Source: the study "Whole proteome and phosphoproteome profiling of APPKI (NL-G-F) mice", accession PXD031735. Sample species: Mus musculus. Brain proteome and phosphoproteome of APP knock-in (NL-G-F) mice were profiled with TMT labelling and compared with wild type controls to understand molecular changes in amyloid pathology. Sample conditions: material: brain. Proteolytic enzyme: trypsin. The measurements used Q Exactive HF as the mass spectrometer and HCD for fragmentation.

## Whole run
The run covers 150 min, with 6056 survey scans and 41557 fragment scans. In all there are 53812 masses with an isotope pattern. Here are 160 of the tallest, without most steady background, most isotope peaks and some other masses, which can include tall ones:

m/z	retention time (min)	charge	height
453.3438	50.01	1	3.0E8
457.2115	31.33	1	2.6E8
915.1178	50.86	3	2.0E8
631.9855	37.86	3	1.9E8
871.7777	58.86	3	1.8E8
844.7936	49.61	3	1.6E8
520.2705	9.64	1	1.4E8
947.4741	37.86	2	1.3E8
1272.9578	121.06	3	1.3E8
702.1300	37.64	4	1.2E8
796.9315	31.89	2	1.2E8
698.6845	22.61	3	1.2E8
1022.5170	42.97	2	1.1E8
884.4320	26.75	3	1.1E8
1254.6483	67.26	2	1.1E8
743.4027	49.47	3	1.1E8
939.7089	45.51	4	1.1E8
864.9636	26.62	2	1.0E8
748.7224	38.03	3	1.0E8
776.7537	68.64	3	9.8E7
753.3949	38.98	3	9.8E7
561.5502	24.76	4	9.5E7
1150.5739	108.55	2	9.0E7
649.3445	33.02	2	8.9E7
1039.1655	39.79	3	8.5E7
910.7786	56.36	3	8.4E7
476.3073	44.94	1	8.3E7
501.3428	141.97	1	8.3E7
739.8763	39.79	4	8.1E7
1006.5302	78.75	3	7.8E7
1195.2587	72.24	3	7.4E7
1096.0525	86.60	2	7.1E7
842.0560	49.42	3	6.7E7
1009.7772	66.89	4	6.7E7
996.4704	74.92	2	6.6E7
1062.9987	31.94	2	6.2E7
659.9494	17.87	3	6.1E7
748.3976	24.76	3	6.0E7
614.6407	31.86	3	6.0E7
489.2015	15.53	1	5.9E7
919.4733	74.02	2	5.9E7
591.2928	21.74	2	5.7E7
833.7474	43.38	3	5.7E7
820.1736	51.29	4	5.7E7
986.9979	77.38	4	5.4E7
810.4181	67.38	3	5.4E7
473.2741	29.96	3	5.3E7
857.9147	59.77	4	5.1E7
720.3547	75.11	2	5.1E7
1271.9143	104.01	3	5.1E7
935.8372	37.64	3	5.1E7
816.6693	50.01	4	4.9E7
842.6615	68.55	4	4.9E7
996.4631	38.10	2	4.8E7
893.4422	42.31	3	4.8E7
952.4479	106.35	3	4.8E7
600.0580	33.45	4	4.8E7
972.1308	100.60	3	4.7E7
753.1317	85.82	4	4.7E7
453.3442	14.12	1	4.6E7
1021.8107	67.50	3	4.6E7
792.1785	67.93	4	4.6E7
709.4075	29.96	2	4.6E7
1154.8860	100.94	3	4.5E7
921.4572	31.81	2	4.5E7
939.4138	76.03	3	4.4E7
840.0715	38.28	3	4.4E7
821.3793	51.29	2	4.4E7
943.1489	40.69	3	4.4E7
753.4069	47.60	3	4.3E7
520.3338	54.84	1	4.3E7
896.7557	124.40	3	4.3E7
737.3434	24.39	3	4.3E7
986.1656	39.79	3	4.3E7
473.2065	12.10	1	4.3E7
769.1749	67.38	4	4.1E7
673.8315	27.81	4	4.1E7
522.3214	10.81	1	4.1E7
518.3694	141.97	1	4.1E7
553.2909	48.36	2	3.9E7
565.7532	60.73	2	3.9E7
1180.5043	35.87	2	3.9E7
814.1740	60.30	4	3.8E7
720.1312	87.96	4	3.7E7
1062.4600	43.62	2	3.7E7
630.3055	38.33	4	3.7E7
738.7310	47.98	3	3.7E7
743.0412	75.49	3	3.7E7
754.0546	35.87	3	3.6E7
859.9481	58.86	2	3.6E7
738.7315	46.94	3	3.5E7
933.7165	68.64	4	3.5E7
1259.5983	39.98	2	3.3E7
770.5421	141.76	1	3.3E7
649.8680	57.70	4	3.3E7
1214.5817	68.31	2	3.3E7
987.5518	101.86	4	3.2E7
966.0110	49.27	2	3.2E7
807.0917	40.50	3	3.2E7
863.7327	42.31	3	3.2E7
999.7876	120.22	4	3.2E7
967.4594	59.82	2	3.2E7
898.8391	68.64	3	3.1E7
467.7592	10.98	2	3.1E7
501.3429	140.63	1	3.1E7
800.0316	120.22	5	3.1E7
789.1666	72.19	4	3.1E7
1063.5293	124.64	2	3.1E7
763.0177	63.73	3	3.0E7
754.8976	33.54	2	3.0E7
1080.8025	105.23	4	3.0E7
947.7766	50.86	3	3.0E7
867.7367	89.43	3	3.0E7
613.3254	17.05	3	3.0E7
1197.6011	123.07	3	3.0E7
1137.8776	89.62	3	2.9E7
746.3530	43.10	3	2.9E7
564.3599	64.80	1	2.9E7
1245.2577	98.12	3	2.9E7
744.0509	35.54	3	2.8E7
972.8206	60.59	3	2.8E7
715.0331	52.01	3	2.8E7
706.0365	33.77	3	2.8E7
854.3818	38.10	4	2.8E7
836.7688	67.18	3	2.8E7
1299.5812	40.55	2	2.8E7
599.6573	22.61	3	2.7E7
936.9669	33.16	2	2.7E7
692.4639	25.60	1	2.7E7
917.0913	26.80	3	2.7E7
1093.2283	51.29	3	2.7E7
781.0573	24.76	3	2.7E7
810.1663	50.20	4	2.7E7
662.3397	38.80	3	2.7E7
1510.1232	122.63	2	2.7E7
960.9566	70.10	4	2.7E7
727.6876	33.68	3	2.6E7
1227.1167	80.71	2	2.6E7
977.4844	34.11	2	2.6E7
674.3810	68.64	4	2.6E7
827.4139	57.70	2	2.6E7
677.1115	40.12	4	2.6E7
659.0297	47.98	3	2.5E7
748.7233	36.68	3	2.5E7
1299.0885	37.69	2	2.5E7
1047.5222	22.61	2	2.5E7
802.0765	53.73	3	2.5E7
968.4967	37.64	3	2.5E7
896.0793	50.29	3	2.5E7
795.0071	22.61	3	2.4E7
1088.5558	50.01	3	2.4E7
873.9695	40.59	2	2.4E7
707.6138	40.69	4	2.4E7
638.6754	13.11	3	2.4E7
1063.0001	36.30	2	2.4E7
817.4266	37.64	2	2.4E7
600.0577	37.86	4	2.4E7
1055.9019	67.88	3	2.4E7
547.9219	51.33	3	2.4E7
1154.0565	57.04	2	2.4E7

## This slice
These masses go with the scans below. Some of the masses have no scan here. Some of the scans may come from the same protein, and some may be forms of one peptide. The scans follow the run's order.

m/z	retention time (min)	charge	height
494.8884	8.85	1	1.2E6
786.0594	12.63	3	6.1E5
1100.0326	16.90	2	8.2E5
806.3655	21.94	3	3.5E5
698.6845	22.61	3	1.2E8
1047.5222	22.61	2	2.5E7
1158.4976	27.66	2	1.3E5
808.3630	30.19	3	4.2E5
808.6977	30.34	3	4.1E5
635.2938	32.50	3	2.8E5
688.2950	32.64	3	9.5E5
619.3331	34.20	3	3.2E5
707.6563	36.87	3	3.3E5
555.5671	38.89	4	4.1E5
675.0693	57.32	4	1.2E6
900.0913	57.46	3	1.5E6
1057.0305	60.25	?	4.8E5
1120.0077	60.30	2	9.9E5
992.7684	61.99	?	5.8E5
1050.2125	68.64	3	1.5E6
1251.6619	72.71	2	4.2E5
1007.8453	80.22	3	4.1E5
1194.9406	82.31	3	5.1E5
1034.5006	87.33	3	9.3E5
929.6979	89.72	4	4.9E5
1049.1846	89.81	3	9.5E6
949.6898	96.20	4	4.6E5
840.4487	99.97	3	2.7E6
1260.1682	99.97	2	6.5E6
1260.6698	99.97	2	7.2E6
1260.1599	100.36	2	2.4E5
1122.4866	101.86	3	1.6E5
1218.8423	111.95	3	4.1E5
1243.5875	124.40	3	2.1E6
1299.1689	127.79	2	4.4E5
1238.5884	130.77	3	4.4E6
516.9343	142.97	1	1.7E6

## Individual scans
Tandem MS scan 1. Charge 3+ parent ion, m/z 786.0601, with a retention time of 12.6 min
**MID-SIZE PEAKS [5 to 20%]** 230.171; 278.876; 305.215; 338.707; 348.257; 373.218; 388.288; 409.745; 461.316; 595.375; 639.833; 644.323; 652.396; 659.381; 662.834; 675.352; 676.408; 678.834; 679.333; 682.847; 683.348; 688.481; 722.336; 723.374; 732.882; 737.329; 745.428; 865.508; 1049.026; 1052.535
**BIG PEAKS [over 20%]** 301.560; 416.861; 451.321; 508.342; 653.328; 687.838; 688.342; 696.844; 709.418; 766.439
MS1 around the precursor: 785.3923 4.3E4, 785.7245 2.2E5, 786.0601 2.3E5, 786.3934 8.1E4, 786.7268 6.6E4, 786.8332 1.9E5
Peptide call: [TMTpro]-RTNS[Phospho]TGGSSGNSVGGGSGK[TMTpro] selected as M+1, probability 0.80; else [TMTpro]-RTNSTGGSS[Phospho]GNSVGGGSGK[TMTpro] selected as M+1, probability 0.05; else [TMTpro]-RTNSTGGS[Phospho]SGNSVGGGSGK[TMTpro] selected as M+1, probability 0.05
Protein: ELKS/Rab6-interacting/CAST family member 1 (Erc1, Q99MI1)
Fragment ions, assuming the first:
ion	m/z
y1 +K[TMTpro]	451.321
y2 +G	508.342
y3 +S	595.375
y4 +G	652.396
y5 +G	709.418
y6 +G	766.439
y7 +V	865.508
b1 +[TMTpro]-R	461.316
b3 +TN	676.408
b3^2+	338.707
b3-NH3	659.381
b4-H3PO4	745.428
b4-H3PO4^2+	373.218
b11-H3PO4^2+	653.328
b12-H3PO4^2+	696.844
cleaved tag	305.215

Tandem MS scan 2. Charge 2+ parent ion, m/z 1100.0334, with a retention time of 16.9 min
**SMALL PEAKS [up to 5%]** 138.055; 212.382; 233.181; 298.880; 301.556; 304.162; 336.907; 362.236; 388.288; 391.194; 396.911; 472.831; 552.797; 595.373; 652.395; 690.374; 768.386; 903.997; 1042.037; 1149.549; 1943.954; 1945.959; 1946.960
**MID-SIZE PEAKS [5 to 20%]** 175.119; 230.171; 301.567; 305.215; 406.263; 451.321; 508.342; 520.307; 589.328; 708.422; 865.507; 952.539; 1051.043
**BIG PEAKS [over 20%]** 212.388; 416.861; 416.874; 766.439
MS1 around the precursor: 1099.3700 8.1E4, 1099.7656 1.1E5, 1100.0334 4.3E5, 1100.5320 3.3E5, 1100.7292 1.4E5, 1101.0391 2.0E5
Peptide call: [TMTpro]-TNS[Phospho]TGGSSGNSVGGGSGK[TMTpro], probability 0.65; else [TMTpro]-TNSTGGS[Phospho]SGNSVGGGSGK[TMTpro], probability 0.10; else [TMTpro]-TNST[Phospho]GGSSGNSVGGGSGK[TMTpro], probability 0.10; else [TMTpro]-TNSTGGSS[Phospho]GNSVGGGSGK[TMTpro], probability 0.10
Protein: ELKS/Rab6-interacting/CAST family member 1 (Erc1, Q99MI1)
Fragment ions, assuming the first:
ion	m/z
y1 +K[TMTpro]	451.321
y2 +G	508.342
y3 +S	595.373
y4 +G	652.395
y6 +GG	766.439
y7 +V	865.507
y8 +S	952.539
b1 +[TMTpro]-T	406.263
b2 +N	520.307
b3-H3PO4	589.328
b4-H3PO4	690.374
b10-H3PO4	1149.549
parent-H3PO4^2+	1051.043
cleaved tag	305.215

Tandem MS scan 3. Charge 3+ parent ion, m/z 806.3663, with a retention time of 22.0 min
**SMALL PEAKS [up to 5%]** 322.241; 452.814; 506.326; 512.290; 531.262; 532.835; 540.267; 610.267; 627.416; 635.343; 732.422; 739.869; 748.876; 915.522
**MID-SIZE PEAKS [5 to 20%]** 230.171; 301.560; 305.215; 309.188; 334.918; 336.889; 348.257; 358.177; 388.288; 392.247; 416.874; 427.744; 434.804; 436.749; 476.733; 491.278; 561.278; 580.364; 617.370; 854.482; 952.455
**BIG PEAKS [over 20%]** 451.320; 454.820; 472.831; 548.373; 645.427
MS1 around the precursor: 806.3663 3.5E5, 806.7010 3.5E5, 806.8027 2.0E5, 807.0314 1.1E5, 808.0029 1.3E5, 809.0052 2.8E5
Peptide call: [TMTpro]-SRS[Phospho]PGT[Phospho]PAGEGSGS[Phospho]PPK[TMTpro], probability 0.80; else [TMTpro]-SRS[Phospho]PGT[Phospho]PAGEGS[Phospho]GSPPK[TMTpro], probability 0.10; else another sequence or form, probability 0.10
Protein: Alpha-adducin (Add1, Q9QYC0)
Fragment ions, assuming the first:
ion	m/z
y1 +K[TMTpro]	451.320
y2 +P	548.373
y3 +P	645.427
b1 +[TMTpro]-S	392.247
b3^2+ +RS[Phospho]	358.177
y3-H2O	627.416
y7-H3PO4	915.522
y11-H3PO4^2+	635.343
b3-H3PO4	617.370
b3-H3PO4^2+	309.188
b6-H3PO4	952.455
b6-H3PO4^2+	476.733
cleaved tag	305.215

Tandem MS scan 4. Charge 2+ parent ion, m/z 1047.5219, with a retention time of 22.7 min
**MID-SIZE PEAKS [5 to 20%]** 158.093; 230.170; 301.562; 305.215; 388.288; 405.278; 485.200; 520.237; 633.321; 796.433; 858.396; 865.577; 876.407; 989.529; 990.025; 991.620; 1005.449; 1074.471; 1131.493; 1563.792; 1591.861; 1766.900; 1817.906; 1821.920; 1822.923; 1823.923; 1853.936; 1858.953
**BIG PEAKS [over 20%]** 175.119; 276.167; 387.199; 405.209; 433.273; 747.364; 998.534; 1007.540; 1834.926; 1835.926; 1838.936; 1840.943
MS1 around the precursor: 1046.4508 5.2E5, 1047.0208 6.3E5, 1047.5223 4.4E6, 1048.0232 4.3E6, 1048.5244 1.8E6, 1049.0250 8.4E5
Peptide call: [TMTpro]-QK[TMTpro]GS[Phospho]EENLDETR, probability 0.99
Protein: Alpha-adducin (Add1, Q9QYC0)
Fragment ions:
ion	m/z
y1 +R	175.119
y2 +T	276.167
y3 +E	405.209
y4 +D	520.237
y5 +L	633.321
y6 +N	747.364
y7 +E	876.407
y8 +E	1005.449
b1 +[TMTpro]-Q	433.273
b2 +K[TMTpro]	865.577
y1-NH3	158.093
y3-H2O	387.199
y7-H2O	858.396
y9-H3PO4	1074.471
y10-H3PO4	1131.493
y11-H3PO4	1563.792
b4-H3PO4	991.620
b9-H3PO4	1591.861
b9-H3PO4^2+	796.433
a1	405.278
parent-H3PO4^2+	998.534
cleaved tag	305.215

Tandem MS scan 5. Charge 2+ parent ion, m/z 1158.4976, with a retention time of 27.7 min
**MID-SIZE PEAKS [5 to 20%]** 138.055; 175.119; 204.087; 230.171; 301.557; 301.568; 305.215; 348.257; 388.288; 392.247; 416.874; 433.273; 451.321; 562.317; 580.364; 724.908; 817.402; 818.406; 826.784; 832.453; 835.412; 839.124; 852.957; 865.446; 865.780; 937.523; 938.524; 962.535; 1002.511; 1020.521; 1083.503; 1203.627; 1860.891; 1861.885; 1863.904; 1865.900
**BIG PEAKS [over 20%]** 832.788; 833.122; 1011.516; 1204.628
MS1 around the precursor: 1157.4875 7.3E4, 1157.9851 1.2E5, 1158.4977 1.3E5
Peptide call: no peptide assigned

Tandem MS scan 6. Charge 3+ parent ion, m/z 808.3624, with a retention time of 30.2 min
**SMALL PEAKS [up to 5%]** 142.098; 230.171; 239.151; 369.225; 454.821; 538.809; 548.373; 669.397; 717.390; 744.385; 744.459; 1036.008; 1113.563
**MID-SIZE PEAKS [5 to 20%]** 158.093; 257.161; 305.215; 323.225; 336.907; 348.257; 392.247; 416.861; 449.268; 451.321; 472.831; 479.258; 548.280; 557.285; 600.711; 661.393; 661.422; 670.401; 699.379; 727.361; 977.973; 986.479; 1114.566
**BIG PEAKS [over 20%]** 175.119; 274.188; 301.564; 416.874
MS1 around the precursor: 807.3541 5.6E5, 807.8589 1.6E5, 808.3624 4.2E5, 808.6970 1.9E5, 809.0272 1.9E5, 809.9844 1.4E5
Peptide call: [TMTpro]-SGPES[Phospho]GRSS[Phospho]PYHSQLDVR, probability 0.65; else [TMTpro]-SGPES[Phospho]GRS[Phospho]SPYHSQLDVR, probability 0.15; else [TMTpro]-SGPESGRS[Phospho]S[Phospho]PYHSQLDVR, probability 0.05
Protein: Actin-binding LIM protein 3 (Ablim3, Q69ZX8)
Fragment ions, assuming the first:
ion	m/z
y1 +R	175.119
y2 +V	274.188
y6	717.390
y9 +PYH	1114.566
b1 +[TMTpro]-S	392.247
b2 +G	449.268
y1-NH3	158.093
y2-NH3	257.161
y6-H2O	699.379
b5-H3PO4	744.385
b7-H3PO4^2+	479.258
cleaved tag	305.215

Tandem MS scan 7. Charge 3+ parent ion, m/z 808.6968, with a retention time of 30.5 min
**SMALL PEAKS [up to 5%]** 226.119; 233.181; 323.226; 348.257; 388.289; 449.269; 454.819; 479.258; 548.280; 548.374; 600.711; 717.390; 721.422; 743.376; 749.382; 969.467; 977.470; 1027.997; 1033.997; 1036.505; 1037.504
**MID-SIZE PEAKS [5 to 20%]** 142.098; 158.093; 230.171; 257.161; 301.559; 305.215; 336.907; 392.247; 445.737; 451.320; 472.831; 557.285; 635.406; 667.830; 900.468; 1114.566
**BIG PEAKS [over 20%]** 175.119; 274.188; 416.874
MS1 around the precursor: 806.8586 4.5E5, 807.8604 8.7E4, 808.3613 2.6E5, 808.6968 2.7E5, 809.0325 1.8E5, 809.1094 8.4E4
Peptide call: [TMTpro]-SGPES[Phospho]GRSS[Phospho]PYHSQLDVR selected as M+1, probability 0.65; else [TMTpro]-SGPESGRS[Phospho]S[Phospho]PYHSQLDVR selected as M+1, probability 0.10; else [TMTpro]-SGPES[Phospho]GRS[Phospho]SPYHSQLDVR selected as M+1, probability 0.10
Protein: Actin-binding LIM protein 3 (Ablim3, Q69ZX8)
Fragment ions, assuming the first:
ion	m/z
y1 +R	175.119
y2 +V	274.188
y6	717.390
y9 +PYH	1114.566
b1 +[TMTpro]-S	392.247
b2 +G	449.269
y1-NH3	158.093
y2-NH3	257.161
b7-H3PO4^2+	479.258
cleaved tag	305.215

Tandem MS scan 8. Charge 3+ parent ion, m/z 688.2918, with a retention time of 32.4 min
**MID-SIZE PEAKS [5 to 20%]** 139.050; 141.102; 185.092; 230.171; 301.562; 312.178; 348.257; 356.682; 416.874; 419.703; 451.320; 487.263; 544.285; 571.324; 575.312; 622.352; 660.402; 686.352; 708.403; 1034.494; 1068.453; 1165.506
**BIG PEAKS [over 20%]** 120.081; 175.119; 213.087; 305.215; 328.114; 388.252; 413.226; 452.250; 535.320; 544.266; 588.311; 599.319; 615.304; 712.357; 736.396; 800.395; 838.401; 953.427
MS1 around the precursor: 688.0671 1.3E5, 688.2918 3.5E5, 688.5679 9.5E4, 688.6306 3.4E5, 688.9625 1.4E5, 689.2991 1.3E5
Peptide call: unknown

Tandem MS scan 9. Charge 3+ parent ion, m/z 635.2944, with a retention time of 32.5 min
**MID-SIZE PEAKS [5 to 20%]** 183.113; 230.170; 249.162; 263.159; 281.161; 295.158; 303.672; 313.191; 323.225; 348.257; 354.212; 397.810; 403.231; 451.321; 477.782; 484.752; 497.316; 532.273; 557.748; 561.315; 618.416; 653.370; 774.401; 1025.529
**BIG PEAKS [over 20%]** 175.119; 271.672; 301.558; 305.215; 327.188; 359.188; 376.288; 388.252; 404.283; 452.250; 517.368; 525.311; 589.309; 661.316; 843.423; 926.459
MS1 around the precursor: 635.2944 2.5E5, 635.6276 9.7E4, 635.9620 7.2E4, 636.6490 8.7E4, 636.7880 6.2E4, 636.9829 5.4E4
Peptide call: [TMTpro]-M[Oxidation]HQVM[Oxidation]S[Phospho]IEEVER, probability 0.99
Protein: Charged multivesicular body protein 6 (Chmp6, P0C0A3)
Fragment ions:
ion	m/z
y1 +R	175.119
y3 +VE	403.231
y4 +E	532.273
y5 +E	661.316
y6 +I	774.401
b1 +[TMTpro]-M[Oxidation]	452.250
b2 +H	589.309
b2^2+	295.158
b3^2+ +Q	359.188
y7-H3PO4	843.423
b2-CH4SO	525.311
b3-CH4SO	653.370
a2	561.315
cleaved tag	305.215

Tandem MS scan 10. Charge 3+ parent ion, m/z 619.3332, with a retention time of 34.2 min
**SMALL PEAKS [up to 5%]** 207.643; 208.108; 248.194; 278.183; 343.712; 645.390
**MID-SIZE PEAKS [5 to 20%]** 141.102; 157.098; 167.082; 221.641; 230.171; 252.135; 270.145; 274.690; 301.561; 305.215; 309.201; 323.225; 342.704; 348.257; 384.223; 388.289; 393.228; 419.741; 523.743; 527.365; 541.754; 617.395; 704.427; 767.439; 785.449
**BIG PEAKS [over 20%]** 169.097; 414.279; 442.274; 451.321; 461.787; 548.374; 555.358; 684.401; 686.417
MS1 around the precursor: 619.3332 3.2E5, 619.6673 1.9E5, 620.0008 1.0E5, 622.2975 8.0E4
Peptide call: [TMTpro]-HIETPATSS[Phospho]PK[TMTpro], probability 0.95
Protein: PAK4-inhibitor INKA2 (Inka2, Q80VY2)
Fragment ions:
ion	m/z
y1 +K[TMTpro]	451.321
y2 +P	548.374
y2^2+	274.690
b1 +[TMTpro]-H	442.274
b1^2+	221.641
b2 +I	555.358
b2^2+	278.183
b3 +E	684.401
b3^2+	342.704
b4 +T	785.449
b4^2+	393.228
y3-H3PO4	617.395
y3-H3PO4^2+	309.201
y4-H3PO4	704.427
b4-H2O	767.439
b4-H2O^2+	384.223
a1	414.279
a2	527.365
PA-CO internal	141.102
PA internal	169.097
TPA-H2O internal	252.135
TPA internal	270.145
cleaved tag	305.215

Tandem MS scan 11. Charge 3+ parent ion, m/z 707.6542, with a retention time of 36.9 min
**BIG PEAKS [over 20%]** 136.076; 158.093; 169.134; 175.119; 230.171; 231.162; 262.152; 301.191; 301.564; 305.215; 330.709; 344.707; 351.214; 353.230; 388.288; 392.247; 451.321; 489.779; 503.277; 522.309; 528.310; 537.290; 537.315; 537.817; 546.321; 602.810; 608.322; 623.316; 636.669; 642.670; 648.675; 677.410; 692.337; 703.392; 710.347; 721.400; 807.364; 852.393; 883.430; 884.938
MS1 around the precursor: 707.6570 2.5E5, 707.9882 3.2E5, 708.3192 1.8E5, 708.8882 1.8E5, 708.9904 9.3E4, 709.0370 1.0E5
Peptide call: [TMTpro]-RAS[Phospho]SPGYIDS[Phospho]PTYSR, probability 0.75; else [TMTpro]-RASS[Phospho]PGYIDS[Phospho]PTYSR, probability 0.20
Protein: Actin-binding LIM protein 3 (Ablim3, Q69ZX8)
Fragment ions, assuming the first:
ion	m/z
y1 +R	175.119
y2 +S	262.152
y5 +PTY	623.316
b1^2+ +[TMTpro]-R	231.162
b5	883.430
y1-NH3	158.093
y6-H3PO4	692.337
y7-H3PO4	807.364
b3-H3PO4^2+	301.191
b4-H3PO4^2+	344.707
b7-H3PO4^2+	503.277
immonium Y	136.076
cleaved tag	305.215

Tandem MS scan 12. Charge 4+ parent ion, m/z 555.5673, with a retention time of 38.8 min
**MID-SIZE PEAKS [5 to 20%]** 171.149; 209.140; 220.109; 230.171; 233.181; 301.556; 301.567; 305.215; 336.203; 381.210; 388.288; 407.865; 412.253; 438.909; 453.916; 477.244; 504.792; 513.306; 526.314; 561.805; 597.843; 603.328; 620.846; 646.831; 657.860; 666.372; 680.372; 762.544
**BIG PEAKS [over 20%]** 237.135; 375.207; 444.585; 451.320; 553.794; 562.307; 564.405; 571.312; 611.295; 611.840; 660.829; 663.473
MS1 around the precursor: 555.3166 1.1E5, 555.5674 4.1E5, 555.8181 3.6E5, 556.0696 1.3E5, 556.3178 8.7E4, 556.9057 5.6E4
Peptide call: [TMTpro]-RRHS[Phospho]GQDVHVVLK[TMTpro], probability 0.99
Protein: NSFL1 cofactor p47 (Nsfl1c, Q9CZ44)
Fragment ions:
ion	m/z
y1 +K[TMTpro]	451.320
y2 +L	564.405
y3 +V	663.473
y4 +V	762.544
b7^2+	611.295
b7^3+	407.865
b8^2+ +V	660.829
b4-H3PO4^2+	412.253
b6-H3PO4^2+	504.792
b7-H3PO4^2+	562.307
b8-H3PO4^2+	611.840
b9-H3PO4^2+	680.372
VH-CO internal	209.140
VH internal	237.135
VHV internal	336.203
cleaved tag	305.215

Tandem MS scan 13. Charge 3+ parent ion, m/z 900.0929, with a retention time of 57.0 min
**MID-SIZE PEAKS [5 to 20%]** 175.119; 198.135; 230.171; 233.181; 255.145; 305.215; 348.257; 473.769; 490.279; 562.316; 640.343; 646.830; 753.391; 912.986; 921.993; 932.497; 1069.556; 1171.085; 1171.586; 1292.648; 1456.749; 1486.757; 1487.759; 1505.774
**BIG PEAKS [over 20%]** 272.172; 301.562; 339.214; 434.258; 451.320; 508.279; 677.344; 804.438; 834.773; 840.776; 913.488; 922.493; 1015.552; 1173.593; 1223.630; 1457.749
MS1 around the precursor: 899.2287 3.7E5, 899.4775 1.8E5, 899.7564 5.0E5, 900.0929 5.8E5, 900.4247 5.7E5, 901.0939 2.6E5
Peptide call: [TMTpro]-EQDLRS[Phospho]PPS[Phospho]PGHQSVQAFPR selected as M+1, probability 0.99
Protein: Serine/threonine-protein kinase LMTK1 (Aatk, Q80YE4)
Fragment ions:
ion	m/z
y1 +R	175.119
y2 +P	272.172
y4 +AF	490.279
y7 +SVQ	804.438
y8 +Q	932.497
y9 +H	1069.556
y11 +PG	1223.630
b1 +[TMTpro]-E	434.258
b2 +Q	562.316
b3 +D	677.344
b5^2+ +LR	473.769
y2-NH3	255.145
y12-H3PO4	1292.648
y12-H3PO4^2+	646.830
y14-H3PO4	1486.757
b6-H3PO4	1015.552
b6-H3PO4^2+	508.279
cleaved tag	305.215
y14-H3PO4 isotope	1487.759

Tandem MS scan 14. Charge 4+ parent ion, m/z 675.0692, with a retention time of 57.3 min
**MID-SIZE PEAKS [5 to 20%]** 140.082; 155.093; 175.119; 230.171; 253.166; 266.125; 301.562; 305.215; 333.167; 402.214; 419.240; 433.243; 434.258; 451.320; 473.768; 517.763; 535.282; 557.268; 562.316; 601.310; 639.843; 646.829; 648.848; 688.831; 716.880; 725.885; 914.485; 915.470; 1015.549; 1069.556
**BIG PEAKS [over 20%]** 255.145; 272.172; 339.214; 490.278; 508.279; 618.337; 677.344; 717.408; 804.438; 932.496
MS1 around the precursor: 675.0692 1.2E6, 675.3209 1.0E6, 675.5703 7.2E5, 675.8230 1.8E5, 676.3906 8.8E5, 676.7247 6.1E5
Peptide call: [TMTpro]-EQDLRS[Phospho]PPS[Phospho]PGHQSVQAFPR, probability 0.99
Protein: Serine/threonine-protein kinase LMTK1 (Aatk, Q80YE4)
Fragment ions:
ion	m/z
y1 +R	175.119
y2 +P	272.172
y3 +F	419.240
y4 +A	490.278
y5 +Q	618.337
y6 +V	717.408
y7 +S	804.438
y8 +Q	932.496
y9 +H	1069.556
y9^2+	535.282
b1 +[TMTpro]-E	434.258
b2 +Q	562.316
b3 +D	677.344
b5^2+ +LR	473.768
b6^2+ +S[Phospho]	557.268
y2-NH3	255.145
y3-NH3	402.214
y5-NH3	601.310
y8-H2O	914.485
y8-NH3	915.470
y12-H3PO4^2+	646.829
b6-H3PO4	1015.549
b6-H3PO4^2+	508.279
b9-H3PO4^2+	688.831
HQ internal	266.125
cleaved tag	305.215

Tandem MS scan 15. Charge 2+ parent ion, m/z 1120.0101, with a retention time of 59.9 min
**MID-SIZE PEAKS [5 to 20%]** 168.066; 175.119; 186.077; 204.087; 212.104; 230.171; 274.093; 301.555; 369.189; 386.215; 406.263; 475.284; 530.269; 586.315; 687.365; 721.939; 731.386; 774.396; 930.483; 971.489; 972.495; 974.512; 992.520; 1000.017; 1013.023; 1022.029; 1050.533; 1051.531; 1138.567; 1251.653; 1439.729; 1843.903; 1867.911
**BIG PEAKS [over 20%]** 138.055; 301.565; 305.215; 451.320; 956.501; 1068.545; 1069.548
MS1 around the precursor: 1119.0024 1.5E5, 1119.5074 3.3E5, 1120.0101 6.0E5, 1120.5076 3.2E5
Peptide call: [TMTpro]-TS[Phospho]ETSIS[Phospho]PPGSSIGSPNR selected as M+1, probability 0.45; else [TMTpro]-TSET[Phospho]SIS[Phospho]PPGSSIGSPNR selected as M+1, probability 0.15; else [TMTpro]-TS[Phospho]ETS[Phospho]ISPPGSSIGSPNR selected as M+1, probability 0.10; else [TMTpro]-TSETS[Phospho]IS[Phospho]PPGSSIGSPNR selected as M+1, probability 0.10; else another sequence or form, probability 0.20
Protein: Actin-binding LIM protein 3 (Ablim3, Q69ZX8), if the peptide is right
Fragment ions, assuming the first:
ion	m/z
y1 +R	175.119
y3 +PN	386.215
y5 +GS	530.269
y10	971.489
y11 +P	1068.545
b1 +[TMTpro]-T	406.263
y3-NH3	369.189
y11-H2O	1050.533
b2-H3PO4	475.284
cleaved tag	305.215
y10 isotope	972.495
y11-H2O isotope	1051.531
y11 isotope	1069.548

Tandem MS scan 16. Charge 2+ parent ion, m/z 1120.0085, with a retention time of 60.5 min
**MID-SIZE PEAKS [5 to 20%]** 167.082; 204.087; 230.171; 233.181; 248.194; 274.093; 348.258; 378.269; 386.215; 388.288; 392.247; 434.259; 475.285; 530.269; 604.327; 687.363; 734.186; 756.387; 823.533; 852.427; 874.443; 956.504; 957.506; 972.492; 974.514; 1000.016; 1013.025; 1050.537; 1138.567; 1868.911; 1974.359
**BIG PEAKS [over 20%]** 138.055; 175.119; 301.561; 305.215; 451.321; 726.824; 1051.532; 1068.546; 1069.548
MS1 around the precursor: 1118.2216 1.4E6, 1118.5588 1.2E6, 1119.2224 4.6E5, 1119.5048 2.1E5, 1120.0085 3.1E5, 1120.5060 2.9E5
Peptide call: [TMTpro]-TS[Phospho]ETSIS[Phospho]PPGSSIGSPNR selected as M+1, probability 0.40; else [TMTpro]-T[Phospho]SETSIS[Phospho]PPGSSIGSPNR selected as M+1, probability 0.20; else [TMTpro]-TS[Phospho]ETS[Phospho]ISPPGSSIGSPNR selected as M+1, probability 0.05; else [TMTpro]-TS[Phospho]ET[Phospho]SISPPGSSIGSPNR selected as M+1, probability 0.05; else another sequence or form, probability 0.30
Protein: Actin-binding LIM protein 3 (Ablim3, Q69ZX8), if the peptide is right
Fragment ions, assuming the first:
ion	m/z
y1 +R	175.119
y3 +PN	386.215
y5 +GS	530.269
y9	874.443
y11 +PP	1068.546
y11-H2O	1050.537
b2-H3PO4	475.285
b3-H3PO4	604.327
a1	378.269
cleaved tag	305.215
y11-H2O isotope	1051.532
y11 isotope	1069.548

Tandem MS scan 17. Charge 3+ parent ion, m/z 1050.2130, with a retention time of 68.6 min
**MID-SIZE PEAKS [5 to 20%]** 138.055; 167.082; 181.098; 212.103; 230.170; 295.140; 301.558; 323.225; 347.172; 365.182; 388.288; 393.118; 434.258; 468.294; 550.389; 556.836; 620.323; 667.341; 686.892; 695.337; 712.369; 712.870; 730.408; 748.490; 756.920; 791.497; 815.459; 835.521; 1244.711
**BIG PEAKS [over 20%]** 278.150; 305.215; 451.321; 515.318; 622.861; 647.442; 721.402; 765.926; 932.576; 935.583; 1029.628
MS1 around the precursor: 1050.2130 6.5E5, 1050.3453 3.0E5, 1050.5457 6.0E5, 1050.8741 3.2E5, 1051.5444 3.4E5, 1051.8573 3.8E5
Peptide call: [TMTpro]-EK[TMTpro]S[Phospho]PPDQSAVPNT[Phospho]PPSTPVK[TMTpro], probability 0.99
Protein: Alpha-adducin (Add1, Q9QYC0)
Fragment ions:
ion	m/z
y1 +K[TMTpro]	451.321
y2 +V	550.389
y3 +P	647.442
y4 +T	748.490
y5 +S	835.521
y6 +P	932.576
y7 +P	1029.628
y7^2+	515.318
b1 +[TMTpro]-E	434.258
y8-H3PO4^2+	556.836
b3-H3PO4	935.583
b3-H3PO4^2+	468.294
b6-H3PO4	1244.711
b6-H3PO4^2+	622.861
b7-H3PO4^2+	686.892
b8-H3PO4^2+	730.408
b9-H3PO4^2+	765.926
b10-H3PO4^2+	815.459
PN internal	212.103
PNT[Phospho] internal	393.118
cleaved tag	305.215

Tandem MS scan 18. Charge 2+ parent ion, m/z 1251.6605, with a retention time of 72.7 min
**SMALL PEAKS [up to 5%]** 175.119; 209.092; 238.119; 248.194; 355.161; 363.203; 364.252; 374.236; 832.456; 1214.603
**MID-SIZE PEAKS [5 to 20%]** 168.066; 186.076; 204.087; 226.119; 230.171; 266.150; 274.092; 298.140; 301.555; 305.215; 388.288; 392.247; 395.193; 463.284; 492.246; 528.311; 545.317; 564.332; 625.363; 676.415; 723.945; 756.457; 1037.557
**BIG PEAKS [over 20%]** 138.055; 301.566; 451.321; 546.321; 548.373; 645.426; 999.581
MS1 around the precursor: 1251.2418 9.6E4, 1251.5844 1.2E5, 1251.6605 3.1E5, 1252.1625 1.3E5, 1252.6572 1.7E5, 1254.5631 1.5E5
Peptide call: [TMTpro]-SAT[Phospho]PPPAEPASLPQEPPK[TMTpro], probability 0.75; else [TMTpro]-SATPPPAEPAS[Phospho]LPQEPPK[TMTpro], probability 0.15
Protein: Ras GTPase-activating protein-binding protein 2 (G3bp2, P97379)
Fragment ions, assuming the first:
ion	m/z
y1 +K[TMTpro]	451.321
y2 +P	548.373
y3 +P	645.426
y6 +PQE	999.581
b1 +[TMTpro]-S	392.247
b2 +A	463.284
y4-H2O	756.457
b3-H3PO4	546.321
b8-H3PO4	1037.557
a1	364.252
PQ internal	226.119
PPA internal	266.150
PAE internal	298.140
PQE internal	355.161
PPPA internal	363.203
PPAE internal	395.193
PPPAE internal	492.246
cleaved tag	305.215

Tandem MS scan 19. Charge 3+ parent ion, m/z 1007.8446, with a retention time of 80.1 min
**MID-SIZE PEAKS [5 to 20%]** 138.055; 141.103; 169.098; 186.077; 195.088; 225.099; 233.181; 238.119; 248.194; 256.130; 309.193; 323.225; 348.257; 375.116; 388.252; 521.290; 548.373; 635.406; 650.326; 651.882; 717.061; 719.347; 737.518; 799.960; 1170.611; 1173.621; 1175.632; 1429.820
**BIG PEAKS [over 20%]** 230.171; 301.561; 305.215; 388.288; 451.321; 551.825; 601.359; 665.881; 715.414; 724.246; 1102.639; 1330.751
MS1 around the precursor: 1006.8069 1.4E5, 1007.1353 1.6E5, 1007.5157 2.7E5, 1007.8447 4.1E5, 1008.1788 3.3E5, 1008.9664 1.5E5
Peptide call: [TMTpro]-K[TMTpro]YSDVEVPASVTGHSFASDGDSGT, probability 0.60; else another sequence or form, probability 0.40
Protein: Alpha-adducin (Add1, Q9QYC0), if the peptide is right
Fragment ions:
ion	m/z
b1 +[TMTpro]-K[TMTpro]	737.518
b4 +YSD	1102.639
b4^2+	551.825
b5^2+ +V	601.359
b6 +E	1330.751
b6^2+	665.881
b7 +V	1429.820
b7^2+	715.414
PAS-H2O internal	238.119
PAS internal	256.130
SDGD internal	375.116
cleaved tag	305.215

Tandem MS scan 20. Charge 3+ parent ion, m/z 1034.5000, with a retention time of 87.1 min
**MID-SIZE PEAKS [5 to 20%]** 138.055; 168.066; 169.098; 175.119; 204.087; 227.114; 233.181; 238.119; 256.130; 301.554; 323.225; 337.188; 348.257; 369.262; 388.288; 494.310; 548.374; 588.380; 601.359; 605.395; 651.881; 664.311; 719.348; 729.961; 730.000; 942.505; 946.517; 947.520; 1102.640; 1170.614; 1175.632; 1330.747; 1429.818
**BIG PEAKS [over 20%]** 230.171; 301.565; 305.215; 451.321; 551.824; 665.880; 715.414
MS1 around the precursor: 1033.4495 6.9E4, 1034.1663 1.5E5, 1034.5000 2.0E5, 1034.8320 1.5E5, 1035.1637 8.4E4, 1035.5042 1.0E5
Peptide call: [TMTpro]-K[TMTpro]YSDVEVPASVTGHSFAS[Phospho]DGDSGT, probability 0.15; else [TMTpro]-K[TMTpro]YSDVEVPASVTGHS[Phospho]FASDGDSGT, probability 0.15; else [TMTpro]-K[TMTpro]YSDVEVPASVTGHSFASDGDS[Phospho]GT, probability 0.15; else [TMTpro]-K[TMTpro]YSDVEVPASVT[Phospho]GHSFASDGDSGT, probability 0.10; else another sequence or form, probability 0.45
Protein: Alpha-adducin (Add1, Q9QYC0), if the peptide is right
Fragment ions, assuming the first:
ion	m/z
b1^2+ +[TMTpro]-K[TMTpro]	369.262
b3^2+ +YS	494.310
b4 +D	1102.640
b4^2+	551.824
b5^2+ +V	601.359
b6 +E	1330.747
b6^2+	665.880
b7 +V	1429.818
b7^2+	715.414
PA internal	169.098
PAS-H2O internal	238.119
PAS internal	256.130
cleaved tag	305.215

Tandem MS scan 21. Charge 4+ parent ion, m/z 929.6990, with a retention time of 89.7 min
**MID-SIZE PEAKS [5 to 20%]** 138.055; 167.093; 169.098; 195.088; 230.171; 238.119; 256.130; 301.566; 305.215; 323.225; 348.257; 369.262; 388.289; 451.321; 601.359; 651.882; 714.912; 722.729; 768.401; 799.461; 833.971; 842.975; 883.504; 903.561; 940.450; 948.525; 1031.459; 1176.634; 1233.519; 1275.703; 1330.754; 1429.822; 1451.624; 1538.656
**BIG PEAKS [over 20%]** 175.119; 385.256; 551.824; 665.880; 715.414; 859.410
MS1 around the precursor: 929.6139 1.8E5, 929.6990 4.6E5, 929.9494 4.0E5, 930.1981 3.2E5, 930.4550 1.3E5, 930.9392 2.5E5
Peptide call: [+304.2071]-K[+304.2071]YSDVEVPASVTGHSFASDGDSGTC[+58.0055]S[+79.9663]PLR, probability 0.40; else [+304.2071]-K[+304.2071]YSDVEVPASVTGHSFASDGDS[+79.9663]GTC[+58.0055]SPLR, probability 0.10; else [+304.2071]-K[+304.2071]YSDVEVPASVTGHSFAS[+79.9663]DGDSGTC[+58.0055]SPLR, probability 0.10; else [+304.2071]-K[+304.2071]YSDVEVPASVTGHS[+79.9663]FASDGDSGTC[+58.0055]SPLR, probability 0.10; else another sequence or form, probability 0.30
Protein: Alpha-adducin (Add1, Q9QYC0), if the peptide is right
Fragment ions, assuming the first:
ion	m/z
y1 +R	175.119
y3 +PL	385.256
b1^2+ +[+304.2071]-K[+304.2071]	369.262
b4^2+ +YSD	551.824
b5^2+ +V	601.359
b6 +E	1330.754
b6^2+	665.880
b7 +V	1429.822
b7^2+	715.414
b9^2+ +PA	799.461
b10^2+ +S	842.975
b15^3+	722.729
b10-H2O^2+	833.971
b11-H2O^2+	883.504
GH-CO internal	167.093
PA internal	169.098
GH internal	195.088
PAS-H2O internal	238.119
PAS internal	256.130
cleaved tag	305.215

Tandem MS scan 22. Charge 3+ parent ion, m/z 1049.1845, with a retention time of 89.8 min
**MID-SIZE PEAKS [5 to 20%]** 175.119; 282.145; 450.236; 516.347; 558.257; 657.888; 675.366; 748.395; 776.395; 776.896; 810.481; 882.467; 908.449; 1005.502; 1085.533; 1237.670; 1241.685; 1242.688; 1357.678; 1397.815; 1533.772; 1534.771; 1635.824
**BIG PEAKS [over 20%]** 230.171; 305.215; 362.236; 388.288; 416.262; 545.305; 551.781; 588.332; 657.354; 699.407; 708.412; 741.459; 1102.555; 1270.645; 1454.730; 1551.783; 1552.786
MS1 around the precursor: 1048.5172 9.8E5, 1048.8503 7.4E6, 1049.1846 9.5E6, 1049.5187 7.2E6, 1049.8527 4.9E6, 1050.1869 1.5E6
Peptide call: [+304.2071]-GSVLAVC[+58.0055]ETAASAQPAGPAPARAASGGC[+58.0055]VR, probability 0.30; else another sequence or form, probability 0.70
Protein: RNA polymerase II subunit A C-terminal domain phosphatase (Ctdp1, Q7TSG2), if the peptide is right
Fragment ions:
ion	m/z
y1 +R	175.119
y10	1005.502
y11 +P	1102.555
y11^2+	551.781
y13 +PA	1270.645
b1 +[+304.2071]-G	362.236
y11-NH3	1085.533

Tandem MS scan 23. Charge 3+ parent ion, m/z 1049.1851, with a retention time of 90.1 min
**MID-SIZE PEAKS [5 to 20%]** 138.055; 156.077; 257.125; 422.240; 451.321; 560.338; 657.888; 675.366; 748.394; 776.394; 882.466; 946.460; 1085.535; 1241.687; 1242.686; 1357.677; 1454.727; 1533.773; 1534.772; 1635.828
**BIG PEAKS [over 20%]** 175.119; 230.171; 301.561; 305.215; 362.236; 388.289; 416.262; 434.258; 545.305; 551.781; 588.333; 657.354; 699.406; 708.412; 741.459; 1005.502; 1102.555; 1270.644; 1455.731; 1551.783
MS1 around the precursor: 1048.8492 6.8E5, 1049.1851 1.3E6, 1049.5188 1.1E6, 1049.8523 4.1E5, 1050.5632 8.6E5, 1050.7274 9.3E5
Peptide call: [+304.2071]-GSVLAVC[+58.0055]ETAASAQPAGPAPARAASGGC[+58.0055]VR, probability 0.25; else another sequence or form, probability 0.75
Protein: RNA polymerase II subunit A C-terminal domain phosphatase (Ctdp1, Q7TSG2), if the peptide is right
Fragment ions:
ion	m/z
y1 +R	175.119
y10	1005.502
y11 +P	1102.555
y11^2+	551.781
y13 +PA	1270.644
b1 +[+304.2071]-G	362.236
y11-NH3	1085.535
cleaved tag	305.215

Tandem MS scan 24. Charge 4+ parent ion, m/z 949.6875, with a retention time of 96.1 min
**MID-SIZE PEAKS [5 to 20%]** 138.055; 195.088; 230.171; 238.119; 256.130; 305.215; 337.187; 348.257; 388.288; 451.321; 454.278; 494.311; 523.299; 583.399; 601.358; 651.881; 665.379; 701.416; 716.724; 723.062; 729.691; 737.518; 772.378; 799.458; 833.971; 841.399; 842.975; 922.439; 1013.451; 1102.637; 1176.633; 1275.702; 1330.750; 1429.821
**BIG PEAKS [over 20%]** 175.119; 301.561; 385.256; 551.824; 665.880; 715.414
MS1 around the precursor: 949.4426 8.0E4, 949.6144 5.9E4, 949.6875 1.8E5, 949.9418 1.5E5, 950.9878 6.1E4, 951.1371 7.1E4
Peptide call: [+304.2071]-K[+304.2071]YSDVEVPASVTGHSFAS[+79.9663]DGDSGTC[+58.0055]S[+79.9663]PLR, probability 0.25; else [+304.2071]-K[+304.2071]YSDVEVPASVTGHS[+79.9663]FASDGDSGTC[+58.0055]S[+79.9663]PLR, probability 0.20; else [+304.2071]-K[+304.2071]YSDVEVPASVTGHSFASDGDS[+79.9663]GTC[+58.0055]S[+79.9663]PLR, probability 0.20; else [+304.2071]-K[+304.2071]YSDVEVPAS[+79.9663]VTGHSFASDGDSGTC[+58.0055]S[+79.9663]PLR, probability 0.10; else another sequence or form, probability 0.25
Protein: Alpha-adducin (Add1, Q9QYC0), if the peptide is right
Fragment ions, assuming the first:
ion	m/z
y1 +R	175.119
y3 +PL	385.256
b1 +[+304.2071]-K[+304.2071]	737.518
b3^2+ +YS	494.311
b4 +D	1102.637
b4^2+	551.824
b5^2+ +V	601.358
b6 +E	1330.750
b6^2+	665.880
b7 +V	1429.821
b7^2+	715.414
b9^2+ +PA	799.458
b10^2+ +S	842.975
y4-H3PO4	454.278
b10-H2O^2+	833.971
GH internal	195.088
PAS-H2O internal	238.119
PAS internal	256.130
cleaved tag	305.215

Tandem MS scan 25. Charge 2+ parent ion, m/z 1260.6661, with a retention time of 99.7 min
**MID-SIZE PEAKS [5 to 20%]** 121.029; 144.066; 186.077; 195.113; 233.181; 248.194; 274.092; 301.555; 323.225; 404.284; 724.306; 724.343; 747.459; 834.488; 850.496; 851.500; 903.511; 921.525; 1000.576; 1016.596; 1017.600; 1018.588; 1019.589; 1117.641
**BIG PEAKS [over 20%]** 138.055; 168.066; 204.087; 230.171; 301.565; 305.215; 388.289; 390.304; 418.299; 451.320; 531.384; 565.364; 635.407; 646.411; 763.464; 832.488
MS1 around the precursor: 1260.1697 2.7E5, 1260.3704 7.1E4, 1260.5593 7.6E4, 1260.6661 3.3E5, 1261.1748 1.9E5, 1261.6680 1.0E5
Peptide call: [TMTpro]-ILDTSS[Phospho]LTQSAPASPTNK[TMTpro] selected as M+1, probability 0.75; else [TMTpro]-ILDTSSLTQSAPAS[Phospho]PTNK[TMTpro] selected as M+1, probability 0.15; else [TMTpro]-ILDTS[Phospho]SLTQSAPASPTNK[TMTpro] selected as M+1, probability 0.05
Protein: Regulatory-associated protein of mTOR (Rptor, Q8K4Q0)
Fragment ions, assuming the first:
ion	m/z
y1 +K[TMTpro]	451.320
y2 +N	565.364
y4 +PT	763.464
y5 +S	850.496
y7 +PA	1018.588
b1 +[TMTpro]-I	418.299
b2 +L	531.384
b3 +D	646.411
b4 +T	747.459
b5 +S	834.488
y5-H2O	832.488
y7-H2O	1000.576
b6-H3PO4	903.511
b7-H3PO4	1016.596
b8-H3PO4	1117.641
a1	390.304
cleaved tag	305.215
y5 isotope	851.500
b7-H3PO4 isotope	1017.600
y7 isotope	1019.589

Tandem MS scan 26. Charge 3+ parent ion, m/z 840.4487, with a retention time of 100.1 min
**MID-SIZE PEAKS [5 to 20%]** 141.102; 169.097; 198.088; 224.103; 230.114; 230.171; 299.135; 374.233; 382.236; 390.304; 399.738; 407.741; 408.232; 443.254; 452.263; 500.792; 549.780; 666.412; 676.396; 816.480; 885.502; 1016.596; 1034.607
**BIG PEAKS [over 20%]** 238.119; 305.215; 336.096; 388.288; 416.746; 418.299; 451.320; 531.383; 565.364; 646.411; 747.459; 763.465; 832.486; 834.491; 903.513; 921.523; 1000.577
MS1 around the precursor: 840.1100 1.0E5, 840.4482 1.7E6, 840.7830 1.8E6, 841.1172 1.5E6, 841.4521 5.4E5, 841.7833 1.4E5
Peptide call: [TMTpro]-ILDTSSLTQSAPAS[Phospho]PTNK[TMTpro], probability 0.99
Protein: Regulatory-associated protein of mTOR (Rptor, Q8K4Q0)
Fragment ions:
ion	m/z
y1 +K[TMTpro]	451.320
y2 +N	565.364
y3 +T	666.412
y4 +P	763.465
y4^2+	382.236
y7^2+ +PAS[Phospho]	549.780
b1 +[TMTpro]-I	418.299
b2 +L	531.383
b3 +D	646.411
b4 +T	747.459
b5 +S	834.491
b6 +S	921.523
b7 +L	1034.607
y5-H3PO4	832.486
y5-H3PO4^2+	416.746
y6-H3PO4^2+	452.263
y7-H3PO4	1000.577
y7-H3PO4^2+	500.792
b5-H2O	816.480
b6-H2O	903.513
b7-H2O	1016.596
a1	390.304
AP-CO internal	141.102
AP internal	169.097
TQ internal	230.114
PAS[Phospho] internal	336.096
cleaved tag	305.215

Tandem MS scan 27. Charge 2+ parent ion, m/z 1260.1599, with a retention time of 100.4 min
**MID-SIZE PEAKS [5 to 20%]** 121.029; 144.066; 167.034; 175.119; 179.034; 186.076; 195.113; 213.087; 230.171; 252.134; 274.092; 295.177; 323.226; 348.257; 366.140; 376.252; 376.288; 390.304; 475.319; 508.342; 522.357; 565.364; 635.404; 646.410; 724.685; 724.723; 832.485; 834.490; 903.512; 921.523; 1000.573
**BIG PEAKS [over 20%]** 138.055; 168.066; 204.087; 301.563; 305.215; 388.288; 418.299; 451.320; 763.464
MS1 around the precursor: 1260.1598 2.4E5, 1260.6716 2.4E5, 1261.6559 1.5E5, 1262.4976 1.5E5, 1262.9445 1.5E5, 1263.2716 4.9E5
Same neutral mass as scan 26, at another charge and at about the same time. The peaks in common include that scan's b1, b3, b5, b6, y1, y2 and y4.
Peptide call: [TMTpro]-ILDTSSLTQSAPAS[Phospho]PTNK[TMTpro], probability 0.90
Protein: Regulatory-associated protein of mTOR (Rptor, Q8K4Q0)
Fragment ions:
ion	m/z
y1 +K[TMTpro]	451.320
y2 +N	565.364
y4 +PT	763.464
b1 +[TMTpro]-I	418.299
b3 +LD	646.410
b5 +TS	834.490
b6 +S	921.523
y5-H3PO4	832.485
y7-H3PO4	1000.573
b6-H2O	903.512
a1	390.304
cleaved tag	305.215

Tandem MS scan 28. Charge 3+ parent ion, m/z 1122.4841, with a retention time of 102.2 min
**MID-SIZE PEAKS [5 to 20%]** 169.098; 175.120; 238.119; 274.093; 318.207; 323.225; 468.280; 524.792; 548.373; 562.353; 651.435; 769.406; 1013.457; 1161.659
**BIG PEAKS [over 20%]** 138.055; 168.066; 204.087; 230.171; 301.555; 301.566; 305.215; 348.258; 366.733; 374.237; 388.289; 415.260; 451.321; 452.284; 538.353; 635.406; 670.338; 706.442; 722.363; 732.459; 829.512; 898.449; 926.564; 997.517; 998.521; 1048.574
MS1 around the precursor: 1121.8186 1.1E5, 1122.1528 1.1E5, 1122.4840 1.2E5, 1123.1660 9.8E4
Peptide call: [+304.2071]-YSDVEVPASVTGHSFAS[+79.9663]DGDSGTC[+58.0055]S[+79.9663]PLR selected as M+2, probability 0.10; else [+304.2071]-YSDVEVPASVTGHS[+79.9663]FASDGDSGTC[+58.0055]S[+79.9663]PLR selected as M+2, probability 0.05; else [+304.2071]-YSDVEVPASVTGHSFASDGDS[+79.9663]GTC[+58.0055]S[+79.9663]PLR selected as M+2, probability 0.05; else [+304.2071]-YSDVEVPAS[+79.9663]VTGHSFASDGDSGTC[+58.0055]S[+79.9663]PLR selected as M+2, probability 0.05; else another sequence or form, probability 0.75
Protein: Alpha-adducin (Add1, Q9QYC0), if the peptide is right
Fragment ions, assuming the first:
ion	m/z
y1 +R	175.120
b1 +[+304.2071]-Y	468.280
b3 +SD	670.338
b4 +V	769.406
b5 +E	898.449
b6 +V	997.517
cleaved tag	305.215
b6 isotope	998.521

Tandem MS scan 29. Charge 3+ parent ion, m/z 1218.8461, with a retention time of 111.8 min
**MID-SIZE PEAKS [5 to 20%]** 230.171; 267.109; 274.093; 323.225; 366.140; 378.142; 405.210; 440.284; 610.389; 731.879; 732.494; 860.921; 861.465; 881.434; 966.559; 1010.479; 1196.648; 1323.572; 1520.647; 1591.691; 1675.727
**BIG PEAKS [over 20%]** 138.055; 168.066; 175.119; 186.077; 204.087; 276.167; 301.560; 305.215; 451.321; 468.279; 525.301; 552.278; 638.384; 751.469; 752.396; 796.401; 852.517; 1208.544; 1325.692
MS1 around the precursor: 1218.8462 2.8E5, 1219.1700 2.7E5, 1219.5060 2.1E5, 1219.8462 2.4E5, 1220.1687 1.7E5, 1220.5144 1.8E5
Peptide call: [TMTpro]-YGLLTNTEEHEEM[Oxidation]AS[Phospho]QDS[Phospho]EEETVFETR, probability 0.99
Protein: Protein FAM174C (Fam174c, Q9DAZ5)
Fragment ions:
ion	m/z
y1 +R	175.119
y2 +T	276.167
y3 +E	405.210
y4 +F	552.278
y6 +TV	752.396
y7 +E	881.434
y8 +E	1010.479
b1 +[TMTpro]-Y	468.279
b2 +G	525.301
b3 +L	638.384
b4 +L	751.469
b5 +T	852.517
b6 +N	966.559
b8 +TE	1196.648
b9 +E	1325.692
b10^2+ +H	731.879
b11^2+ +E	796.401
b12^2+ +E	860.921
y10-H3PO4	1208.544
y11-H3PO4	1323.572
a1	440.284
a3	610.389
EH internal	267.109
cleaved tag	305.215

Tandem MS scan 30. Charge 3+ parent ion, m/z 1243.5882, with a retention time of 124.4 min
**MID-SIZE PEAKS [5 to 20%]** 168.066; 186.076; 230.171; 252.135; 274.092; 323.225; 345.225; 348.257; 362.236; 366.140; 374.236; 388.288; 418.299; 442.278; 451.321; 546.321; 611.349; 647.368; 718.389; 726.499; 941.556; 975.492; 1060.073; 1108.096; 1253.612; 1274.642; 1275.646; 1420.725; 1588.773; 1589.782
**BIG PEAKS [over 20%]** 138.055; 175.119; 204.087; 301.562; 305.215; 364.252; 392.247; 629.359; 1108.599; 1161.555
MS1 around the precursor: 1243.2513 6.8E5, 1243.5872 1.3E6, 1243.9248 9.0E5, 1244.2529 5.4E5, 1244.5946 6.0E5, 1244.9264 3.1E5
Peptide call: [TMTpro]-SPGT[Phospho]PAGEGSGS[Phospho]PPK[TMTpro]WQIGEQEFEALM[Oxidation]R selected as M+1, probability 0.30; else [TMTpro]-SPGTPAGEGS[Phospho]GS[Phospho]PPK[TMTpro]WQIGEQEFEALM[Oxidation]R selected as M+1, probability 0.20; else [TMTpro]-SPGT[Phospho]PAGEGS[Phospho]GSPPK[TMTpro]WQIGEQEFEALM[Oxidation]R selected as M+1, probability 0.10; else another sequence or form, probability 0.40
Protein: Alpha-adducin (Add1, Q9QYC0), if the peptide is right
Fragment ions, assuming the first:
ion	m/z
y1 +R	175.119
b1 +[TMTpro]-S	392.247
b3 +PG	546.321
y4-CH4SO	442.278
y6-CH4SO	718.389
y8-CH4SO	975.492
y10-CH4SO	1161.555
y11-CH4SO	1274.642
y13-CH4SO	1588.773
b4-H3PO4	629.359
a1	364.252
PPK[TMTpro]WQ internal	941.556
cleaved tag	305.215
y11-CH4SO isotope	1275.646
y13-CH4SO isotope	1589.782

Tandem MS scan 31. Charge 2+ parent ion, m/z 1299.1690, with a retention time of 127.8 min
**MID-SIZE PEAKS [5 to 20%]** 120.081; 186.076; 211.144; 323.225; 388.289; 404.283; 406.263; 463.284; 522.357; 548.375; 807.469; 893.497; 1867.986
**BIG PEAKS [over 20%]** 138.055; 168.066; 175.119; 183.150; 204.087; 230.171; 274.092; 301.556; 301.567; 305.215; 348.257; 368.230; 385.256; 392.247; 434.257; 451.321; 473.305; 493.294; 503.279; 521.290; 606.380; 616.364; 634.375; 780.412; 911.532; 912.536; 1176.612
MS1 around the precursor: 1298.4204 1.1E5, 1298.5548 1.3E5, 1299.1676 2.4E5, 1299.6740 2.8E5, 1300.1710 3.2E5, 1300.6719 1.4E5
Peptide call: [TMTpro]-ESLPT[Phospho]FLEGGPSSPSATGLPLR, probability 0.60; else [TMTpro]-ESLPTFLEGGPSS[Phospho]PSATGLPLR, probability 0.25; else [TMTpro]-ESLPTFLEGGPS[Phospho]SPSATGLPLR, probability 0.05
Protein: Serine/threonine-protein kinase LMTK1 (Aatk, Q80YE4)
Fragment ions, assuming the first:
ion	m/z
y1 +R	175.119
y3 +PL	385.256
y9	911.532
b1 +[TMTpro]-E	434.257
b2 +S	521.290
b3 +L	634.375
y3-NH3	368.230
b2-H2O	503.279
b3-H2O	616.364
a1	406.263
a2	493.294
a3	606.380
immonium F	120.081
cleaved tag	305.215

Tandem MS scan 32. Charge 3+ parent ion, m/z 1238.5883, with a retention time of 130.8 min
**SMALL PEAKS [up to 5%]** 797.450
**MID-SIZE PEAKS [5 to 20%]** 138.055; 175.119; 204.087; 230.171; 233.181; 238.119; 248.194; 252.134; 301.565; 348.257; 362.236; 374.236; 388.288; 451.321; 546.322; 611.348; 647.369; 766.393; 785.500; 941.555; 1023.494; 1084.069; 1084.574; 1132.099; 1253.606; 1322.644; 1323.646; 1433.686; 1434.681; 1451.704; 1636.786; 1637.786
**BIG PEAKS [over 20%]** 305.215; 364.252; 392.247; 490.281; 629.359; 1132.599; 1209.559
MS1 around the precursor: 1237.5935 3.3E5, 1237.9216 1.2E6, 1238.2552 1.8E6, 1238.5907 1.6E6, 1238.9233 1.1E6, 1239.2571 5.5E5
Peptide call: [TMTpro]-SPGT[Phospho]PAGEGSGS[Phospho]PPK[TMTpro]WQIGEQEFEALMR selected as M+2, probability 0.60; else [TMTpro]-SPGTPAGEGS[Phospho]GS[Phospho]PPK[TMTpro]WQIGEQEFEALMR selected as M+2, probability 0.15; else [TMTpro]-SPGT[Phospho]PAGEGS[Phospho]GSPPK[TMTpro]WQIGEQEFEALMR selected as M+2, probability 0.15
Protein: Alpha-adducin (Add1, Q9QYC0)
Fragment ions, assuming the first:
ion	m/z
y1 +R	175.119
y4 +ALM	490.281
y6 +FE	766.393
y8 +QE	1023.494
y10 +GE	1209.559
y11 +I	1322.644
y13 +WQ	1636.786
y16^2+ +PPK[TMTpro]	1132.099
b1 +[TMTpro]-S	392.247
b3 +PG	546.322
y12-NH3	1433.686
b4-H3PO4	629.359
b6-H3PO4	797.450
a1	364.252
PPK[TMTpro]WQ internal	941.555
cleaved tag	305.215
y16^2+ isotope	1132.599
y11 isotope	1323.646
y12-NH3 isotope	1434.681
y13 isotope	1637.786

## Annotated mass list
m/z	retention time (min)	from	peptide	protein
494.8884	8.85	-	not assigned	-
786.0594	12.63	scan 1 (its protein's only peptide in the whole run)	[TMTpro]-RTNS[Phospho]TGGSSGNSVGGGSGK[TMTpro] selected as M+1 (site uncertain)	Erc1 (rests on one peptide)
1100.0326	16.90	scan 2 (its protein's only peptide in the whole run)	[TMTpro]-TNS[Phospho]TGGSSGNSVGGGSGK[TMTpro] (site uncertain)	Erc1 (rests on one peptide)
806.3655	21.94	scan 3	[TMTpro]-SRS[Phospho]PGT[Phospho]PAGEGSGS[Phospho]PPK[TMTpro] (site uncertain)	Add1
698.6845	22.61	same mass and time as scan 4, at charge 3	[TMTpro]-QK[TMTpro]GS[Phospho]EENLDETR	Add1
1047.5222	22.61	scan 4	[TMTpro]-QK[TMTpro]GS[Phospho]EENLDETR	Add1
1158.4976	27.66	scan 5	not assigned	-
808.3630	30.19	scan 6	[TMTpro]-SGPES[Phospho]GRSS[Phospho]PYHSQLDVR (site uncertain)	Ablim3
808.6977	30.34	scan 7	[TMTpro]-SGPES[Phospho]GRSS[Phospho]PYHSQLDVR selected as M+1 (site uncertain)	Ablim3
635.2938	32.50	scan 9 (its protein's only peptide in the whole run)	[TMTpro]-M[Oxidation]HQVM[Oxidation]S[Phospho]IEEVER	Chmp6 (rests on one peptide)
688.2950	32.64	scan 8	not assigned	-
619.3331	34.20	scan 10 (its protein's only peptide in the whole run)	[TMTpro]-HIETPATSS[Phospho]PK[TMTpro]	Inka2 (rests on one peptide)
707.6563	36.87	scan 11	[TMTpro]-RAS[Phospho]SPGYIDS[Phospho]PTYSR (site uncertain)	Ablim3
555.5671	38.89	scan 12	[TMTpro]-RRHS[Phospho]GQDVHVVLK[TMTpro]	Nsfl1c
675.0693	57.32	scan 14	[TMTpro]-EQDLRS[Phospho]PPS[Phospho]PGHQSVQAFPR	Aatk
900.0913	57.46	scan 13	[TMTpro]-EQDLRS[Phospho]PPS[Phospho]PGHQSVQAFPR selected as M+1	Aatk
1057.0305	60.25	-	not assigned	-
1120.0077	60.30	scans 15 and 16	[TMTpro]-TS[Phospho]ETSIS[Phospho]PPGSSIGSPNR selected as M+1 (only a guess)	Ablim3, if the peptide is right
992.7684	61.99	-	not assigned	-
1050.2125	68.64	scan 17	[TMTpro]-EK[TMTpro]S[Phospho]PPDQSAVPNT[Phospho]PPSTPVK[TMTpro]	Add1
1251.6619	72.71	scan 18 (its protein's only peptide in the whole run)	[TMTpro]-SAT[Phospho]PPPAEPASLPQEPPK[TMTpro] (site uncertain)	G3bp2 (rests on one peptide)
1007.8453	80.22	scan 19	[TMTpro]-K[TMTpro]YSDVEVPASVTGHSFASDGDSGT (uncertain)	Add1, if the peptide is right
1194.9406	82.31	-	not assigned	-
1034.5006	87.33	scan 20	[TMTpro]-K[TMTpro]YSDVEVPASVTGHSFAS[Phospho]DGDSGT (only a guess)	Add1, if the peptide is right
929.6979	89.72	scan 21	[+304.2071]-K[+304.2071]YSDVEVPASVTGHSFASDGDSGTC[+58.0055]S[+79.9663]PLR (only a guess)	Add1, if the peptide is right
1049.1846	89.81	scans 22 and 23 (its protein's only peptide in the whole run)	[+304.2071]-GSVLAVC[+58.0055]ETAASAQPAGPAPARAASGGC[+58.0055]VR (only a guess)	Ctdp1, if the peptide is right (rests on one peptide)
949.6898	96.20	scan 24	[+304.2071]-K[+304.2071]YSDVEVPASVTGHSFAS[+79.9663]DGDSGTC[+58.0055]S[+79.9663]PLR (only a guess)	Add1, if the peptide is right
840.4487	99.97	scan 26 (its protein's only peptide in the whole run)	[TMTpro]-ILDTSSLTQSAPAS[Phospho]PTNK[TMTpro]	Rptor (rests on one peptide)
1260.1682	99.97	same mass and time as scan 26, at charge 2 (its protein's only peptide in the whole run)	[TMTpro]-ILDTSSLTQSAPAS[Phospho]PTNK[TMTpro]	Rptor (rests on one peptide)
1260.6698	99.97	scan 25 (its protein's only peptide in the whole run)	[TMTpro]-ILDTSS[Phospho]LTQSAPASPTNK[TMTpro] selected as M+1 (site uncertain)	Rptor (rests on one peptide)
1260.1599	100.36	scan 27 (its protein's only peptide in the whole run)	[TMTpro]-ILDTSSLTQSAPAS[Phospho]PTNK[TMTpro]	Rptor (rests on one peptide)
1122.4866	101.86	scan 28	[+304.2071]-YSDVEVPASVTGHSFAS[+79.9663]DGDSGTC[+58.0055]S[+79.9663]PLR selected as M+2 (only a guess)	Add1, if the peptide is right
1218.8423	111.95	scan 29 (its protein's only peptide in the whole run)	[TMTpro]-YGLLTNTEEHEEM[Oxidation]AS[Phospho]QDS[Phospho]EEETVFETR	Fam174c (rests on one peptide)
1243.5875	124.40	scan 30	[TMTpro]-SPGT[Phospho]PAGEGSGS[Phospho]PPK[TMTpro]WQIGEQEFEALM[Oxidation]R selected as M+1 (only a guess)	Add1, if the peptide is right
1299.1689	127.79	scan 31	[TMTpro]-ESLPT[Phospho]FLEGGPSSPSATGLPLR (site uncertain)	Aatk
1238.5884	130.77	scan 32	[TMTpro]-SPGT[Phospho]PAGEGSGS[Phospho]PPK[TMTpro]WQIGEQEFEALMR selected as M+2 (site uncertain)	Add1
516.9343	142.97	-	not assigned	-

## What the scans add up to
- Scans 1 and 2: 2 peptides of ELKS/Rab6-interacting/CAST family member 1 (Erc1, Q99MI1). These scans cover residues 34-52 of its 1120 residues.
- Scans 3, 4, 17 and 32: 4 peptides of Alpha-adducin (Add1, Q9QYC0). These scans cover residues 353-382, 583-594 and 598-617 of its 735 residues. Scans 19, 20, 21, 24, 28 and 30 may belong here too.
- Scans 6, 7 and 11: 2 peptides of Actin-binding LIM protein 3 (Ablim3, Q69ZX8). These scans cover residues 370-384 and 400-417 of its 682 residues. Scans 15 and 16 may belong here too.
- Scans 13, 14 and 31: 2 peptides of Serine/threonine-protein kinase LMTK1 (Aatk, Q80YE4). These scans cover residues 1027-1046 and 1252-1273 of its 1365 residues.